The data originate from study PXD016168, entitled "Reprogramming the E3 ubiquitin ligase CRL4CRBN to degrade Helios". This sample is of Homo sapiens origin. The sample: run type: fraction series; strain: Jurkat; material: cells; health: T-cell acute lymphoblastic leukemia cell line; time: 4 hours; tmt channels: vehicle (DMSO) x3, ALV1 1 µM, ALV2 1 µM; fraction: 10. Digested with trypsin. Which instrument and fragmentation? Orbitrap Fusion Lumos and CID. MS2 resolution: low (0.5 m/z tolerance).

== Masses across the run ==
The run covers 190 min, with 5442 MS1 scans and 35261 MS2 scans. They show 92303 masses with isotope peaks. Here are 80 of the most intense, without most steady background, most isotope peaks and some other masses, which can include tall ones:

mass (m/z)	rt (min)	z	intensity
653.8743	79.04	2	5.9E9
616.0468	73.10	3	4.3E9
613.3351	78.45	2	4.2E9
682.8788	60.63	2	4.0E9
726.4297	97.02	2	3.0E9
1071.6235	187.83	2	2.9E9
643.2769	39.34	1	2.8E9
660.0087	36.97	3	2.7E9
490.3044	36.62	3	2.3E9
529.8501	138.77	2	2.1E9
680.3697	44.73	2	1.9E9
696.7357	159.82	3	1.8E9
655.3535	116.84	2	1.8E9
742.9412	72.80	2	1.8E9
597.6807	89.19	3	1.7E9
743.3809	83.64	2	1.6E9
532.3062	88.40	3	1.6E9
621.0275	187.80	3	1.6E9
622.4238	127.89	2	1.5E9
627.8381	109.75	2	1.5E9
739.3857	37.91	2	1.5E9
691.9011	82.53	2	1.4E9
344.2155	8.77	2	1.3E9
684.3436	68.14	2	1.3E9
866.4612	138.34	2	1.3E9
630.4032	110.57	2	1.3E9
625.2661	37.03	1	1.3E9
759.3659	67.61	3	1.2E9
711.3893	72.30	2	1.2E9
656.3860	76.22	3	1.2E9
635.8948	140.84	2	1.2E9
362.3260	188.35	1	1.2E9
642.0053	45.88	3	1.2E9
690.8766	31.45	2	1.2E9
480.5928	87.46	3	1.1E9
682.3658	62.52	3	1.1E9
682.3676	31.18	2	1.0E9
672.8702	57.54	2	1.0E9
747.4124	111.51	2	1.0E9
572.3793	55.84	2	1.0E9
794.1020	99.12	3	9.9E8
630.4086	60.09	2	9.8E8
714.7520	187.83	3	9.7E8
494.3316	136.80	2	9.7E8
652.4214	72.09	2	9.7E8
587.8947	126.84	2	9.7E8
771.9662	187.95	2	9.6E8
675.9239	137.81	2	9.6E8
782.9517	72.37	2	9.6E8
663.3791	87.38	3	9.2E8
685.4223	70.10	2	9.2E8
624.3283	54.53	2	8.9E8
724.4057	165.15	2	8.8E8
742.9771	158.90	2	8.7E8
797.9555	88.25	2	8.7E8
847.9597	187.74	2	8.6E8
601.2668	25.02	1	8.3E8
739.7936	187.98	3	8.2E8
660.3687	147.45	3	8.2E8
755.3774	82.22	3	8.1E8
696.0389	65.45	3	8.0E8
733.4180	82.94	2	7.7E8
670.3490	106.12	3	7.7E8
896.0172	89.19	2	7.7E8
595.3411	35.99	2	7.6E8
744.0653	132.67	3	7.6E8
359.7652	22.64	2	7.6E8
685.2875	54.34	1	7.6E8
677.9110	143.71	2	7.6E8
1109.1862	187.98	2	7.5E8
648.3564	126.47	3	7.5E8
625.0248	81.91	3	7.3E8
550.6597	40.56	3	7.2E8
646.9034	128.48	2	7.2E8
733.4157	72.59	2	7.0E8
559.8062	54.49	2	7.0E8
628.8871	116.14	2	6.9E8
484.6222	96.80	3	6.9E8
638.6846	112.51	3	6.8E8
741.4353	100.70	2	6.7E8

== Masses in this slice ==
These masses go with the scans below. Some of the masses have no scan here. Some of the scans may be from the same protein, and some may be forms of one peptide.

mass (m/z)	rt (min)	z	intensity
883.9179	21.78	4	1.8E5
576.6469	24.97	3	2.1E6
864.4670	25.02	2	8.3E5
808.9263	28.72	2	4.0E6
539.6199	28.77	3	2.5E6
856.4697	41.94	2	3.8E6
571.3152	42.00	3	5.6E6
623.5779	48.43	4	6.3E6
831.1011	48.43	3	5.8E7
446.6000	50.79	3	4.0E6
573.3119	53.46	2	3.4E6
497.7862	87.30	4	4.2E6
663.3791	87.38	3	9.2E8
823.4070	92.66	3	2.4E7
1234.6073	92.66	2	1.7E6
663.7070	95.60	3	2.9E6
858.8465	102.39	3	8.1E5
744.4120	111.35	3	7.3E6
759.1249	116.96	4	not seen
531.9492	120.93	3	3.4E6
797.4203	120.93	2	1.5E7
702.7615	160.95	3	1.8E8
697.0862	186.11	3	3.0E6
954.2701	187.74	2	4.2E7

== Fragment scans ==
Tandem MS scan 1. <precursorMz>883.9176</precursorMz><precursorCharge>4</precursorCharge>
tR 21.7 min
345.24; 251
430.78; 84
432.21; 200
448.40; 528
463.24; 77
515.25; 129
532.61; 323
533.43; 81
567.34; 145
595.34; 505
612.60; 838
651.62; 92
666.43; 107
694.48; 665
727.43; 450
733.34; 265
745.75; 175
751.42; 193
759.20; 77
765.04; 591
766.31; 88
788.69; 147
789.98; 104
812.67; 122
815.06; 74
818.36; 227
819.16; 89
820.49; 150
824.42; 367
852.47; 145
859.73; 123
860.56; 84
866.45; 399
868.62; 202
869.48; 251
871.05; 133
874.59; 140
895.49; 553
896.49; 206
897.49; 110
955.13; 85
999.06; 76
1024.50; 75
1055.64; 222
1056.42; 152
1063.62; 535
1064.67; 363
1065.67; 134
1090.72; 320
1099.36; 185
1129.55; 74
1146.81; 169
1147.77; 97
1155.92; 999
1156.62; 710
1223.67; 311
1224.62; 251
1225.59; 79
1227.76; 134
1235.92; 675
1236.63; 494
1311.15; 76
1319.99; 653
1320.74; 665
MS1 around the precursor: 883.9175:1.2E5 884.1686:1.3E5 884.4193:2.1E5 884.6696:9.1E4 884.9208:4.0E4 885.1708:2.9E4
Match: [TMT6plex]-AQSGTR[Methyl]GGAGNTSTSC[Carbamidomethyl]GDSNSIC[Carbamidomethyl]PAPSTM[Oxidation]SK[TMT6plex] - very weak
Explained peaks: y2 (463.24), y6 (895.49), y6++ (448.40), y8 (1063.62), y8++ (532.61), y9 (1223.67), y9++ (612.60), b9++ (515.25), b12++ (651.62), b14++ (745.75), b18++ (955.13), b20++ (1055.64), b21++ (1099.36), b22++ (1155.92), b23++ (1235.92), b25++ (1319.99), b22-H2O++ (1146.81), y6 isotope (896.49), y8 isotope (1064.67), y9 isotope (1224.62)

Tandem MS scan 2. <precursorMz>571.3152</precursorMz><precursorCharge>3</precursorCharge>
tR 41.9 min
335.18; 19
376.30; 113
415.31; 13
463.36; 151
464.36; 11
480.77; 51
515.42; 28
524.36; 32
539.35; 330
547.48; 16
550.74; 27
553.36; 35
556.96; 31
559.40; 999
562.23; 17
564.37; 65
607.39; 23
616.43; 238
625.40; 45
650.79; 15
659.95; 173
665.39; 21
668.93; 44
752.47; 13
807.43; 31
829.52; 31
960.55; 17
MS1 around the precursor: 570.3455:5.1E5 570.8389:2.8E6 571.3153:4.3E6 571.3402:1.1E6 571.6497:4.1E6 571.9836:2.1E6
Match: [TMT6plex]-LQETQMSTTSK[TMT6plex] - strong
Explained peaks: y1 (376.30), y2 (463.36), y3 (564.37), y4 (665.39), y5 (752.47), y8++ (556.96), b5 (829.52), b6 (960.55), b6++ (480.77), b7++ (524.36), b9++ (625.40), b10++ (668.93), b7-H2O++ (515.42), b9-H2O++ (616.43), b10-H2O++ (659.95), y2 isotope (464.36)

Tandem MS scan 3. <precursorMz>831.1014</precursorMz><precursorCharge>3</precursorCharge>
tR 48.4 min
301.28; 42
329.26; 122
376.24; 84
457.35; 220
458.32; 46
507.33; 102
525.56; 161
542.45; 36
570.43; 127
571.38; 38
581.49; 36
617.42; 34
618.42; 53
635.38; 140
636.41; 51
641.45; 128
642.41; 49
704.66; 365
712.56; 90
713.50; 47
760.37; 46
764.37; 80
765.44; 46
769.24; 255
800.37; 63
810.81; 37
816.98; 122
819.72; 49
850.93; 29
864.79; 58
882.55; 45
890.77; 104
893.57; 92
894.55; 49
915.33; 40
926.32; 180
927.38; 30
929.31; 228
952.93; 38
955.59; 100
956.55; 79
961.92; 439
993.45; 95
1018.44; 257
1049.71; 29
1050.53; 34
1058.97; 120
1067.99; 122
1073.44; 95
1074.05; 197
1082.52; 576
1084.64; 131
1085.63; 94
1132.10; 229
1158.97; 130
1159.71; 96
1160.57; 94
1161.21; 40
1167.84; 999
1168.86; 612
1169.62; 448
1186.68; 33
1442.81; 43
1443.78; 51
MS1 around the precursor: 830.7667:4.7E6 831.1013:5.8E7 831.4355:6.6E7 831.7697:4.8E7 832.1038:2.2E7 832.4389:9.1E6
Match: [TMT6plex]-VQIAANEETQEREEQMK[TMT6plex] - very strong
Explained peaks: y1 (376.24), y2 (507.33), y3 (635.38), y4 (764.37), y5 (893.57), y6++ (525.56), y9++ (704.66), y10++ (769.24), y12++ (890.77), y13++ (926.32), y14++ (961.92), y15++ (1018.44), y16++ (1082.52), b1 (329.26), b2 (457.35), b3 (570.43), b4 (641.45), b5 (712.56), b7 (955.59), b8 (1084.64), b11 (1442.81), b14++ (929.31), b15++ (993.45), b16++ (1058.97), y3-H2O (617.42), y3-NH3 (618.42), a1 (301.28), a3 (542.45), b2 isotope (458.32), b3 isotope (571.38), y3 isotope (636.41), b4 isotope (642.41), b5 isotope (713.50), y4 isotope (765.44), y5 isotope (894.55), b8 isotope (1085.63)

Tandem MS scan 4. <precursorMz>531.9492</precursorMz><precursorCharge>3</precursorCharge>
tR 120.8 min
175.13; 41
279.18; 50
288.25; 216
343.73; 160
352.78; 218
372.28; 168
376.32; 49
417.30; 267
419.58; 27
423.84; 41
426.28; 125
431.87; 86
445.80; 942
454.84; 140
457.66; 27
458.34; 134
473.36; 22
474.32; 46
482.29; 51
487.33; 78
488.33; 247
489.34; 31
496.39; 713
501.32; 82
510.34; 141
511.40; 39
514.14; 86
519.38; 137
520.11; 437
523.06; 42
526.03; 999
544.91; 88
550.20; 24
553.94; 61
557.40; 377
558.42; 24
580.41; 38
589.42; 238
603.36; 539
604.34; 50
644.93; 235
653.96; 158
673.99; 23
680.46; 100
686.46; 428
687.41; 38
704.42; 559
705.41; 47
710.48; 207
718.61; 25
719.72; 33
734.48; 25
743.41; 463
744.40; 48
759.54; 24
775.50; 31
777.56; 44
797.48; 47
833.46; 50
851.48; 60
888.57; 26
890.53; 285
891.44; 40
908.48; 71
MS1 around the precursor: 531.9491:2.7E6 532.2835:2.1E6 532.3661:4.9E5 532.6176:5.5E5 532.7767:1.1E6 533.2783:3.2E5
Match: [TMT6plex]-DLVEGFTDAEIR - very strong
Explained peaks: y1 (175.13), y2 (288.25), y3 (417.30), y4 (488.33), y5 (603.36), y6 (704.42), y6++ (352.78), y7 (851.48), y7++ (426.28), y8 (908.48), y8++ (454.84), y9++ (519.38), b2 (458.34), b3 (557.40), b4 (686.46), b5 (743.41), b5++ (372.28), b6 (890.53), b6++ (445.80), b7++ (496.39), b8++ (553.94), b9++ (589.42), b10++ (653.96), b11++ (710.48), y7-H2O (833.46), y9-H2O++ (510.34), b7-H2O++ (487.33), b8-H2O++ (544.91), b10-H2O++ (644.93), y6-H2O++ or b4++ (343.73), precursor-H2O+++ (526.03), y4 isotope (489.34), b3 isotope (558.42), y5 isotope (604.34), y6 isotope (705.41), b5 isotope (744.40)

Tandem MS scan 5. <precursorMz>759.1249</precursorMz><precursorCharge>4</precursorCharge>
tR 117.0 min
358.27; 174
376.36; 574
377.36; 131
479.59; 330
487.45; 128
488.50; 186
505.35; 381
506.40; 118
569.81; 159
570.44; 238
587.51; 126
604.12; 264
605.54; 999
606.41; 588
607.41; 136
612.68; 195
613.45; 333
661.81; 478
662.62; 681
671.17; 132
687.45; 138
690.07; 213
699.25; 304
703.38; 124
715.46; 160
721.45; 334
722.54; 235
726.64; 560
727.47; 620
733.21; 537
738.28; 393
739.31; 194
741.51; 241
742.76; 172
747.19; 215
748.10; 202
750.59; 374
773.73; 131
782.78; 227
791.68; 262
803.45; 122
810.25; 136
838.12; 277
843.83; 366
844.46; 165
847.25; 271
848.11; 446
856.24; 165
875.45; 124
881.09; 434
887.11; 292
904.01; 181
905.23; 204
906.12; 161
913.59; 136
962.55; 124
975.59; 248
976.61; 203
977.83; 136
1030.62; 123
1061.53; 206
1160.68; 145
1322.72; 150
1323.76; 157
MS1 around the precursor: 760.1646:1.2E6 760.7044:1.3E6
Match: [TMT6plex]-GATGASTTVYAIEANGDPSGDFDTEK[TMT6plex] selected as M+1 - strong
Explained peaks: y1 (376.36), y2 (505.35), y3 (606.41), y4 (721.45), y13++ (791.68), y14++ (856.24), b2 (358.27), b5 (587.51), b9 (975.59), b11++ (605.54), b12 (1322.72), b13++ (726.64), b17++ (905.23), y1 isotope (377.36), y2 isotope (506.40), y3 isotope (607.41), b12 isotope (1323.76)

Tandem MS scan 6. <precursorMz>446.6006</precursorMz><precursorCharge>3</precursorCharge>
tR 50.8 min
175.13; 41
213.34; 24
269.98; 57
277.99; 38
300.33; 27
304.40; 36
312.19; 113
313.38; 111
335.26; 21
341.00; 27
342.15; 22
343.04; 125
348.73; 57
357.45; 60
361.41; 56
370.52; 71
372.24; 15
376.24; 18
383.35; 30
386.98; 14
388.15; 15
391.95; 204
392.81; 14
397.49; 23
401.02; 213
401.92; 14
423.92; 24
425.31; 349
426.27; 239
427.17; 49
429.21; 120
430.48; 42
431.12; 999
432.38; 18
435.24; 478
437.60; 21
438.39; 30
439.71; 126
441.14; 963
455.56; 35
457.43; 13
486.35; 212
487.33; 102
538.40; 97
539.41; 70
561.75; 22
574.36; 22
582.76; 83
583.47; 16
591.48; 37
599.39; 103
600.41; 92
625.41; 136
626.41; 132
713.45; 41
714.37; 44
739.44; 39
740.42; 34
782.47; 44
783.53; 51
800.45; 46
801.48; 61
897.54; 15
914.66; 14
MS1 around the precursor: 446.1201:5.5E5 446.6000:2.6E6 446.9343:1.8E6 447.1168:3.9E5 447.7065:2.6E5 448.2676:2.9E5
Match: [TMT6plex]-AANLNSIIHR - very strong
Explained peaks: y1 (175.13), y2 (312.19), y3 (425.31), y4 (538.40), y5 (625.41), y6 (739.44), b2 (372.24), b3 (486.35), b4 (599.39), b5 (713.45), b6 (800.45), b6++ (401.02), b9++ (582.76), b6-H2O (782.47), b6-H2O++ (391.95)

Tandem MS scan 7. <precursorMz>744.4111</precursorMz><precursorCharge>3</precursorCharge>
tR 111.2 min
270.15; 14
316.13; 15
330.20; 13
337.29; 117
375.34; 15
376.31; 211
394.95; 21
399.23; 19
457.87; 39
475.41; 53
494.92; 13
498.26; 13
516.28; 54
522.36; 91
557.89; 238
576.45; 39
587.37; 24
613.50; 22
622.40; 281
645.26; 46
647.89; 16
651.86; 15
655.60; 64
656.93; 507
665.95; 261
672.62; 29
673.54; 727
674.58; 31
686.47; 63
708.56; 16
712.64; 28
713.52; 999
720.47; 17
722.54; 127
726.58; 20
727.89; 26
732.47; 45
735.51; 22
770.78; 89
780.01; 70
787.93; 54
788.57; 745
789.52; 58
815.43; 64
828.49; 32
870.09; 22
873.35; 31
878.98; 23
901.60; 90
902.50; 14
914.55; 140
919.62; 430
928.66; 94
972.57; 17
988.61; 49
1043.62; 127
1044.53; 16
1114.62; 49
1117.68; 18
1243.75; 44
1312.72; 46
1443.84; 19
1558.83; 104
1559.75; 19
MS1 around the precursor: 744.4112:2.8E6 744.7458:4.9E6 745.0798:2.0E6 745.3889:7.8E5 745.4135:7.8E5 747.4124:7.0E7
Match: [TMT6plex]-QGTAVEVEAESLDPTVK[TMT6plex] - very strong
Explained peaks: y1 (376.31), y2 (475.41), y3 (576.45), y4 (673.54), y4++ (337.29), y5 (788.57), y5++ (394.95), y6 (901.60), y7 (988.61), y8 (1117.68), b3 (516.28), b4 (587.37), b5 (686.47), b6 (815.43), b7 (914.55), b8 (1043.62), b8++ (522.36), b9 (1114.62), b9++ (557.89), b10 (1243.75), b10++ (622.40), b11++ (665.95), b12 (1443.84), b12++ (722.54), b13 (1558.83), b13++ (780.01), b14++ (828.49), b15++ (878.98), y4-H2O (655.60), b10-H2O++ (613.50), b11-H2O (1312.72), b11-H2O++ (656.93), b12-H2O++ (713.52), b13-H2O++ (770.78), b15-H2O++ (870.09), b16-H2O++ (919.62), b16++ or y16-H2O++ (928.66), y4 isotope (674.58), y5 isotope (789.52), y6 isotope (902.50), b8 isotope (1044.53), b13 isotope (1559.75)

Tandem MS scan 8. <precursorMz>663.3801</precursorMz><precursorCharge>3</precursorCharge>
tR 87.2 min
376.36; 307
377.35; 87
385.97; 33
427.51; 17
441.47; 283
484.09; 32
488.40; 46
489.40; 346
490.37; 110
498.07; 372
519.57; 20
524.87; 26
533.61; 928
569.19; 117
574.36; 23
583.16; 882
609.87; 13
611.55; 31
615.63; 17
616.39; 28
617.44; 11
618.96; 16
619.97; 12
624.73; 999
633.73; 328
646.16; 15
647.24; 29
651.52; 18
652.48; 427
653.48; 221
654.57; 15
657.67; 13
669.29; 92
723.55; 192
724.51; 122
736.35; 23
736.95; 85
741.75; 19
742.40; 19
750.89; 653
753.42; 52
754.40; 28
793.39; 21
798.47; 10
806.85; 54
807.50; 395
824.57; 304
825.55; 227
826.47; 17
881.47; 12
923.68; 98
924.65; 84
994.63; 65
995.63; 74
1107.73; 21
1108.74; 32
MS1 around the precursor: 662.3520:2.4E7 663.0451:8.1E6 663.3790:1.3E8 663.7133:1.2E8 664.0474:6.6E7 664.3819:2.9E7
Match: [TMT6plex]-EEQHQLAVTAYLK[TMT6plex] - very strong
Explained peaks: y1 (376.36), y2 (489.40), y3 (652.48), y4 (723.55), y5 (824.57), y6 (923.68), y8 (1107.73), b2 (488.40), b3 (616.39), b4 (753.42), b5 (881.47), b5++ (441.47), b7++ (533.61), b8++ (583.16), b9++ (633.73), b10++ (669.29), b4-NH3 (736.35), y7++ or b6++ (498.07), y11++ or b11++ (750.89), y2 isotope (490.37), b3 isotope (617.44), y3 isotope (653.48), b4 isotope (754.40)

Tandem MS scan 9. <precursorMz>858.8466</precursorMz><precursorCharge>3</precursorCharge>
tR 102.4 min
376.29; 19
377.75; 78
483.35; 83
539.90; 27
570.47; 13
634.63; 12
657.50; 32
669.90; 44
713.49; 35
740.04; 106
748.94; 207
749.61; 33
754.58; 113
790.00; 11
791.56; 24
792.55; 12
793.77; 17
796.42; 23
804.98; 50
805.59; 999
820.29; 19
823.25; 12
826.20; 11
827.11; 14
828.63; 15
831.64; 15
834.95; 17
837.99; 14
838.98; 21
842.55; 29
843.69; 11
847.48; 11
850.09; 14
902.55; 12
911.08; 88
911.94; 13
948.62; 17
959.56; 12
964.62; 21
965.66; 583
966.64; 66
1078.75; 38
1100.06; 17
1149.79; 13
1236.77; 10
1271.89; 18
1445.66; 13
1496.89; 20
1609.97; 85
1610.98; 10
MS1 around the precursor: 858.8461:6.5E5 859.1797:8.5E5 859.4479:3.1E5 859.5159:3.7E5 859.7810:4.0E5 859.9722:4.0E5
Match: [TMT6plex]-K[TMT6plex]PSAAPEAGASALPNPPALK[TMT6plex] - very strong
Explained peaks: y4 (657.50), y5 (754.58), y5++ (377.75), y7 (965.66), y7++ (483.35), y8 (1078.75), y8++ (539.90), y10 (1236.77), b4 (842.55), b10++ (669.90), b11++ (713.49), b12 (1496.89), b12++ (748.94), b13 (1609.97), b13++ (805.59), b15++ (911.08), b12-H2O++ (740.04), b13-H2O++ (796.42), b4 isotope (843.69), y7 isotope (966.64), b13 isotope (1610.98)

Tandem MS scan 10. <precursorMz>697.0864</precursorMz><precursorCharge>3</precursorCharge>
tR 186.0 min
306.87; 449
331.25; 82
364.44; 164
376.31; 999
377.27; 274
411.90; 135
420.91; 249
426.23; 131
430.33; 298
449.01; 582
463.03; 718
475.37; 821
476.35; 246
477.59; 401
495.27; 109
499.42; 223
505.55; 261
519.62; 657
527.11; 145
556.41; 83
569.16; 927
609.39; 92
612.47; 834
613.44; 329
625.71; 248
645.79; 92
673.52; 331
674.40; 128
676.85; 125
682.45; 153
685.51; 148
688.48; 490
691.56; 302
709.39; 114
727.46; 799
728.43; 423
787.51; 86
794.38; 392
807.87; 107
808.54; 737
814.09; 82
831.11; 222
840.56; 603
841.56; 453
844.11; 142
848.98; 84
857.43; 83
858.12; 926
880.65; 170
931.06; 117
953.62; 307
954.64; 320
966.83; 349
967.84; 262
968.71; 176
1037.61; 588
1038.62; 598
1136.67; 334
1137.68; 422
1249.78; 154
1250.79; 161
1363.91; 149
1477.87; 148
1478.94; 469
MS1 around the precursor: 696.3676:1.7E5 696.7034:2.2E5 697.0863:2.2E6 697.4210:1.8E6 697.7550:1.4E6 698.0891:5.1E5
Match: no confident match

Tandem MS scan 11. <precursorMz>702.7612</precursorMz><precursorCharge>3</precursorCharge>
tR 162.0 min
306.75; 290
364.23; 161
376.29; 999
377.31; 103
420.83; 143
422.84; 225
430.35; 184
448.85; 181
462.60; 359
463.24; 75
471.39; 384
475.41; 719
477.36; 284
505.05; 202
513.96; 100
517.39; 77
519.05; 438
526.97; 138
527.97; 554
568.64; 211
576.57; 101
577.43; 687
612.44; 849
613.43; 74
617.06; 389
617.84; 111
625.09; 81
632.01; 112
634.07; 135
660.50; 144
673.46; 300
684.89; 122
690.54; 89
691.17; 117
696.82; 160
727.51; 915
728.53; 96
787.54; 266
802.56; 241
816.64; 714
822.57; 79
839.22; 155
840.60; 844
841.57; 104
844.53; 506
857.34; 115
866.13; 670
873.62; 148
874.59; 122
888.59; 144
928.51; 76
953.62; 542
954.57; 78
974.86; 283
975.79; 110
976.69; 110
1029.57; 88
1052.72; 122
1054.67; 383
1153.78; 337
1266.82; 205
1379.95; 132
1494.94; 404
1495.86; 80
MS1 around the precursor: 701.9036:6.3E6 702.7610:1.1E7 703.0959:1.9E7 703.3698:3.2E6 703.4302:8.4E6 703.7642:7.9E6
Match: [TMT6plex]-TVSGVNGPLVILDHVK[TMT6plex] - very strong
Explained peaks: y1 (376.29), y2 (475.41), y3 (612.44), y3++ (306.75), y4 (727.51), y4++ (364.23), y5 (840.60), y5++ (420.83), y6 (953.62), y6++ (477.36), y7 (1052.72), y7++ (526.97), y9++ (632.01), y10++ (660.50), y14++ (839.22), y15++ (888.59), b2 (430.35), b3 (517.39), b5 (673.46), b6 (787.54), b7 (844.53), b7++ (422.84), b8++ (471.39), b9 (1054.67), b9++ (527.97), b10 (1153.78), b10++ (577.43), b11 (1266.82), b11++ (634.07), b12 (1379.95), b12++ (690.54), b13 (1494.94), b14++ (816.64), b15++ (866.13), y5-H2O (822.57), b8-H2O++ (462.60), b9-H2O++ (519.05), b10-H2O++ (568.64), b11-H2O++ (625.09), precursor-H2O+++ (696.82), y1 isotope (377.31), y3 isotope (613.43), y4 isotope (728.53), y5 isotope (841.57), y6 isotope (954.57), b13 isotope (1495.86)

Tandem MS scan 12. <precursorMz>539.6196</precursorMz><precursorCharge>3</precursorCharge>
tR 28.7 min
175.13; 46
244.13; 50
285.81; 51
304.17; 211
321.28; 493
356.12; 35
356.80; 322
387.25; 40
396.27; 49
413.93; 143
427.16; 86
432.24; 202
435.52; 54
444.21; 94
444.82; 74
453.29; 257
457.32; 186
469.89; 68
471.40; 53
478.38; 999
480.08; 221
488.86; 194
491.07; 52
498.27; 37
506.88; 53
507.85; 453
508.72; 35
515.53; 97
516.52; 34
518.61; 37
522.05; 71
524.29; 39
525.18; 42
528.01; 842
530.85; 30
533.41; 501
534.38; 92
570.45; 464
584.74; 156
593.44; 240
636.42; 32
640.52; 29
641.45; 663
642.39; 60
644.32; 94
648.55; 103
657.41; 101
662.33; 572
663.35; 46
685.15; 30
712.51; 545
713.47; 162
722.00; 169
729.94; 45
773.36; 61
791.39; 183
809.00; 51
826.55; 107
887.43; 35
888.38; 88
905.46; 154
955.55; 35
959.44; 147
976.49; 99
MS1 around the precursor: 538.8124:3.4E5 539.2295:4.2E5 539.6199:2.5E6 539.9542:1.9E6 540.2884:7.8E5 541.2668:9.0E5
Compared with scan 3, this peptide measures about 874.45 Da lighter. Recurring here: scan 3's b2, b3, b4, b5 and b7. Moved by the same mass, divided by the ion's charge: scan 3's y12++ to 453.29 (y7++ here), y13++ to 488.86 (y8++ here), y14++ to 524.29 (y9++ here).
Match: [TMT6plex]-VQIAANEETQER - very strong
Explained peaks: y1 (175.13), y2 (304.17), y3 (432.24), y4 (533.41), y5 (662.33), y6 (791.39), y6++ (396.27), y7 (905.46), y7++ (453.29), y8 (976.49), y8++ (488.86), y9++ (524.29), b2 (457.32), b3 (570.45), b4 (641.45), b4++ (321.28), b5 (712.51), b5++ (356.80), b6 (826.55), b6++ (413.93), b7 (955.55), b7++ (478.38), b9++ (593.44), b10++ (657.41), b11++ (722.00), y5-H2O (644.32), y6-H2O (773.36), y6-H2O++ (387.25), y7-H2O (887.43), y7-NH3 (888.38), y7-H2O++ (444.21), y8-NH3 (959.44), b10-H2O++ (648.55), y4 isotope (534.38), b4 isotope (642.39), y5 isotope (663.35), b5 isotope (713.47)

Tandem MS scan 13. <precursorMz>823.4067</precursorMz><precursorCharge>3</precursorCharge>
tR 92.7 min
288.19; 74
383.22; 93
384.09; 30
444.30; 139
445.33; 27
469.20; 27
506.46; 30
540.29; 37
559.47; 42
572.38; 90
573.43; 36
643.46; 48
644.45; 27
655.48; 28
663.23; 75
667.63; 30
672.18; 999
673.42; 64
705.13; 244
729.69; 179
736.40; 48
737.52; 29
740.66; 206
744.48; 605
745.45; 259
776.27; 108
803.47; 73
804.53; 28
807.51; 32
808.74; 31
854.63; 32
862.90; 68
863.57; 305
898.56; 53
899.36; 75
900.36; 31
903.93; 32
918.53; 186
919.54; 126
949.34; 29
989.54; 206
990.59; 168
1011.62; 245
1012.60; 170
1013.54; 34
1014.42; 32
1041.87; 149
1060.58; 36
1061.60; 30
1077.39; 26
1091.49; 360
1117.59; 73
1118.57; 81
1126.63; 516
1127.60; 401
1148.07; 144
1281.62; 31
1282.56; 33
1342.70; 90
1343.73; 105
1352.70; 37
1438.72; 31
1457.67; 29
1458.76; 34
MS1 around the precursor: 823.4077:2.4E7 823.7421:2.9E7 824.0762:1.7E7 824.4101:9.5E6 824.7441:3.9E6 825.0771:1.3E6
Match: [TMT6plex]-EAQDAPGLDPQGAADC[Carbamidomethyl]AQGVLR - very strong
Explained peaks: y2 (288.19), y4 (444.30), y5 (572.38), y6 (643.46), y7 (803.47), y8 (918.53), y9 (989.54), y10 (1060.58), y11 (1117.59), y11++ (559.47), y13 (1342.70), y13++ (672.18), y14 (1457.67), y14++ (729.69), y17++ (862.90), b4 (673.42), b5 (744.48), b8 (1011.62), b9 (1126.63), b12++ (705.13), b13++ (740.66), b14++ (776.27), b19++ (1041.87), b20++ (1091.49), b3-H2O (540.29), b4-H2O (655.48), y4 isotope (445.33), y5 isotope (573.43), b5 isotope (745.45), y7 isotope (804.53), y8 isotope (919.54), b8 isotope (1012.60), y10 isotope (1061.60), b9 isotope (1127.60)

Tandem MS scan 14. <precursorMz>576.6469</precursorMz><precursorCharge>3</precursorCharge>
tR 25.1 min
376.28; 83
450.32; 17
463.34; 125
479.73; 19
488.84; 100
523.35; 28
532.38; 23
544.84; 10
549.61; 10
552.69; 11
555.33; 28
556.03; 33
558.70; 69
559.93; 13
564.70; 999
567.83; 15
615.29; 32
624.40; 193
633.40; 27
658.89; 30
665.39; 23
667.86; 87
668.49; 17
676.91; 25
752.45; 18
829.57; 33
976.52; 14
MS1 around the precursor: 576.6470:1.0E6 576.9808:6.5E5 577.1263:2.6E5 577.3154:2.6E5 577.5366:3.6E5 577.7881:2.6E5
Relative to scan 2, this peptide measures about 16.00 Da heavier. The peaks in common include scan 2's b5, y1, y2, y4 and y5. Shifted by that mass, divided by the ion's charge: that scan's b6 to 976.52, b6++ to 488.84, b7++ to 532.38, b9++ to 633.40, b10++ to 676.91.
Match: [TMT6plex]-LQETQM[Oxidation]STTSK[TMT6plex] - very strong
Explained peaks: y1 (376.28), y2 (463.34), y4 (665.39), y5 (752.45), y8++ (564.70), b5 (829.57), b6 (976.52), b6++ (488.84), b7++ (532.38), b9++ (633.40), b10++ (676.91), y8-H2O++ (556.03), b7-H2O++ (523.35), b9-H2O++ (624.40), b10-H2O++ (667.86)

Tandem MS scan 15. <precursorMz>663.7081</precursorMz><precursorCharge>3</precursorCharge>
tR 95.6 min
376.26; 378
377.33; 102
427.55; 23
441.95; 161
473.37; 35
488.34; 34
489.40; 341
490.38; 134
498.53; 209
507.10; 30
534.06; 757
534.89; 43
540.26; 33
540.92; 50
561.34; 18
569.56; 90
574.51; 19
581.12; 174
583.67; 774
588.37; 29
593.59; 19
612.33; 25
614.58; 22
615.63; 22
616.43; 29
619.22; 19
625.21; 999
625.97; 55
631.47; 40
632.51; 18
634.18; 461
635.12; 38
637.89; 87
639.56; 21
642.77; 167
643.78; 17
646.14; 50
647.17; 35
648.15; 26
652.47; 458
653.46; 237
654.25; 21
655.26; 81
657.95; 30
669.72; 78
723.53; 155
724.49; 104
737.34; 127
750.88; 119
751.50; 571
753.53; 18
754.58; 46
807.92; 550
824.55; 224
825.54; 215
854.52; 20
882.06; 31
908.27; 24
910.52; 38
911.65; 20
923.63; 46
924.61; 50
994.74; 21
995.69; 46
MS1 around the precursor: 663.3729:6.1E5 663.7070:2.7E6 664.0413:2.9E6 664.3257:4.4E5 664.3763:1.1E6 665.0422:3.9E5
Against scan 8, the neutral mass is about 0.98 Da heavier. Recurring here: that scan's b7++, b9++, y1, y2, y3, y4, y5 and y6.
Match: [TMT6plex]-EEQHQ[Deamidated]LAVTAYLK[TMT6plex] - strong; or [TMT6plex]-EEQ[Deamidated]HQLAVTAYLK[TMT6plex] - very weak
Too few site-determining ions to place the modification firmly.
Explained peaks, assuming the first: y1 (376.26), y2 (489.40), y3 (652.47), y4 (723.53), y5 (824.55), y6 (923.63), y7 (994.74), y11++ (751.50), b2 (488.34), b3 (616.43), b5++ (441.95), b6++ (498.53), b7++ (534.06), b8++ (583.67), b9++ (634.18), b11++ (750.88), b12++ (807.92), a3 (588.37), y2 isotope (490.38), y3 isotope (653.46)

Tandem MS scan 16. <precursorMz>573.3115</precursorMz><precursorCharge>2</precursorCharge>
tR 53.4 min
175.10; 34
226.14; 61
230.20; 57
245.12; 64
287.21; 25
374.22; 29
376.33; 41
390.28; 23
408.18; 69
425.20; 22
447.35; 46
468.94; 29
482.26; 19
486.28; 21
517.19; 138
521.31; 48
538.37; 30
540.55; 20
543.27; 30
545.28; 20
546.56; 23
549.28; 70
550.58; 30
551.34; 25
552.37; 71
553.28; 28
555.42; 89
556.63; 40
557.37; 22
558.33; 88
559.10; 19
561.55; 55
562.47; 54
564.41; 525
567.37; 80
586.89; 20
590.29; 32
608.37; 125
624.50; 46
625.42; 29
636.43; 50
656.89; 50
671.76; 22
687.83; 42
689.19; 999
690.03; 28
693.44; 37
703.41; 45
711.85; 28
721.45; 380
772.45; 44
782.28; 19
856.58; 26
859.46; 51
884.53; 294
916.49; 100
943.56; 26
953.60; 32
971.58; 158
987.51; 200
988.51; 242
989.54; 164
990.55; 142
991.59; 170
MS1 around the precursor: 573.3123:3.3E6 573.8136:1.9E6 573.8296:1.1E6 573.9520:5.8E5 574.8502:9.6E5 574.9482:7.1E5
Match: [TMT6plex]-GSFSLYSR - very strong
Explained peaks: y1 (175.10), y3 (425.20), y4 (538.37), y6 (772.45), y7 (859.46), b1 (287.21), b2 (374.22), b4 (608.37), b5 (721.45), b6 (884.53), b7 (971.58), y2-NH3 (245.12), y3-NH3 (408.18), b4-H2O (590.29), b5-H2O (703.41), b7-H2O (953.60), a5 (693.44), a7 (943.56), precursor-H2O++ (564.41)

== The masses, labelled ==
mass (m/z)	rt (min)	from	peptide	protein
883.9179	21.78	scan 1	[TMT6plex]-AQSGTR[Methyl]GGAGNTSTSC[Carbamidomethyl]GDSNSIC[Carbamidomethyl]PAPSTM[Oxidation]SK[TMT6plex] (only a guess)	RPIA, if the peptide is right
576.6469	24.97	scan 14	[TMT6plex]-LQETQM[Oxidation]STTSK[TMT6plex]	CUX1
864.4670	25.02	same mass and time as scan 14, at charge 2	[TMT6plex]-LQETQM[Oxidation]STTSK[TMT6plex]	CUX1
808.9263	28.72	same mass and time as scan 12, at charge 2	[TMT6plex]-VQIAANEETQER	NASP
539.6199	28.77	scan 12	[TMT6plex]-VQIAANEETQER	NASP
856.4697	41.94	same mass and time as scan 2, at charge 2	[TMT6plex]-LQETQMSTTSK[TMT6plex]	CUX1
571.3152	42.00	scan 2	[TMT6plex]-LQETQMSTTSK[TMT6plex]	CUX1
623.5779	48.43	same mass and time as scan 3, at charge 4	[TMT6plex]-VQIAANEETQEREEQMK[TMT6plex]	NASP
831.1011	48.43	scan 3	[TMT6plex]-VQIAANEETQEREEQMK[TMT6plex]	NASP
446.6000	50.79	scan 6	[TMT6plex]-AANLNSIIHR	CUX1
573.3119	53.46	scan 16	[TMT6plex]-GSFSLYSR	TCF12
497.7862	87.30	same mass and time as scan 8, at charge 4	[TMT6plex]-EEQHQLAVTAYLK[TMT6plex]	EIF3A
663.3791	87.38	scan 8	[TMT6plex]-EEQHQLAVTAYLK[TMT6plex]	EIF3A
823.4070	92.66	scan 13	[TMT6plex]-EAQDAPGLDPQGAADC[Carbamidomethyl]AQGVLR	CUX1
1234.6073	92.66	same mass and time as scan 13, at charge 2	[TMT6plex]-EAQDAPGLDPQGAADC[Carbamidomethyl]AQGVLR	CUX1
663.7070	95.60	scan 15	[TMT6plex]-EEQHQ[Deamidated]LAVTAYLK[TMT6plex] (site uncertain)	EIF3A
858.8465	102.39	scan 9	[TMT6plex]-K[TMT6plex]PSAAPEAGASALPNPPALK[TMT6plex]	CUX1
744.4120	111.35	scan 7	[TMT6plex]-QGTAVEVEAESLDPTVK[TMT6plex]	NASP
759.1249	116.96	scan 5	[TMT6plex]-GATGASTTVYAIEANGDPSGDFDTEK[TMT6plex] selected as M+1	CHD2
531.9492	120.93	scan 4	[TMT6plex]-DLVEGFTDAEIR	CHD2
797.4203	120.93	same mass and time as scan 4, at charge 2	[TMT6plex]-DLVEGFTDAEIR	CHD2
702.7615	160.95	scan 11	[TMT6plex]-TVSGVNGPLVILDHVK[TMT6plex]	ATP6V1B2
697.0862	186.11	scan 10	unassigned	-
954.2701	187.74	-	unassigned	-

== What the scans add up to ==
- Scans 2, 6, 9, 13 and 14: 4 peptides of Homeobox protein cut-like 1 (CUX1, P39880). These scans cover residues 179-189, 766-785, 787-808 and 1481-1490 of its 1505 residues.
- Scans 3, 7 and 12: 3 peptides of Nuclear autoantigenic sperm protein (NASP, P49321). These scans cover residues 289-305 and 456-472 of its 788 residues.
- Scans 4 and 5: 2 peptides of Chromodomain-helicase-DNA-binding protein 2 (CHD2, O14647). These scans cover residues 275-300 and 1126-1137 of its 1828 residues.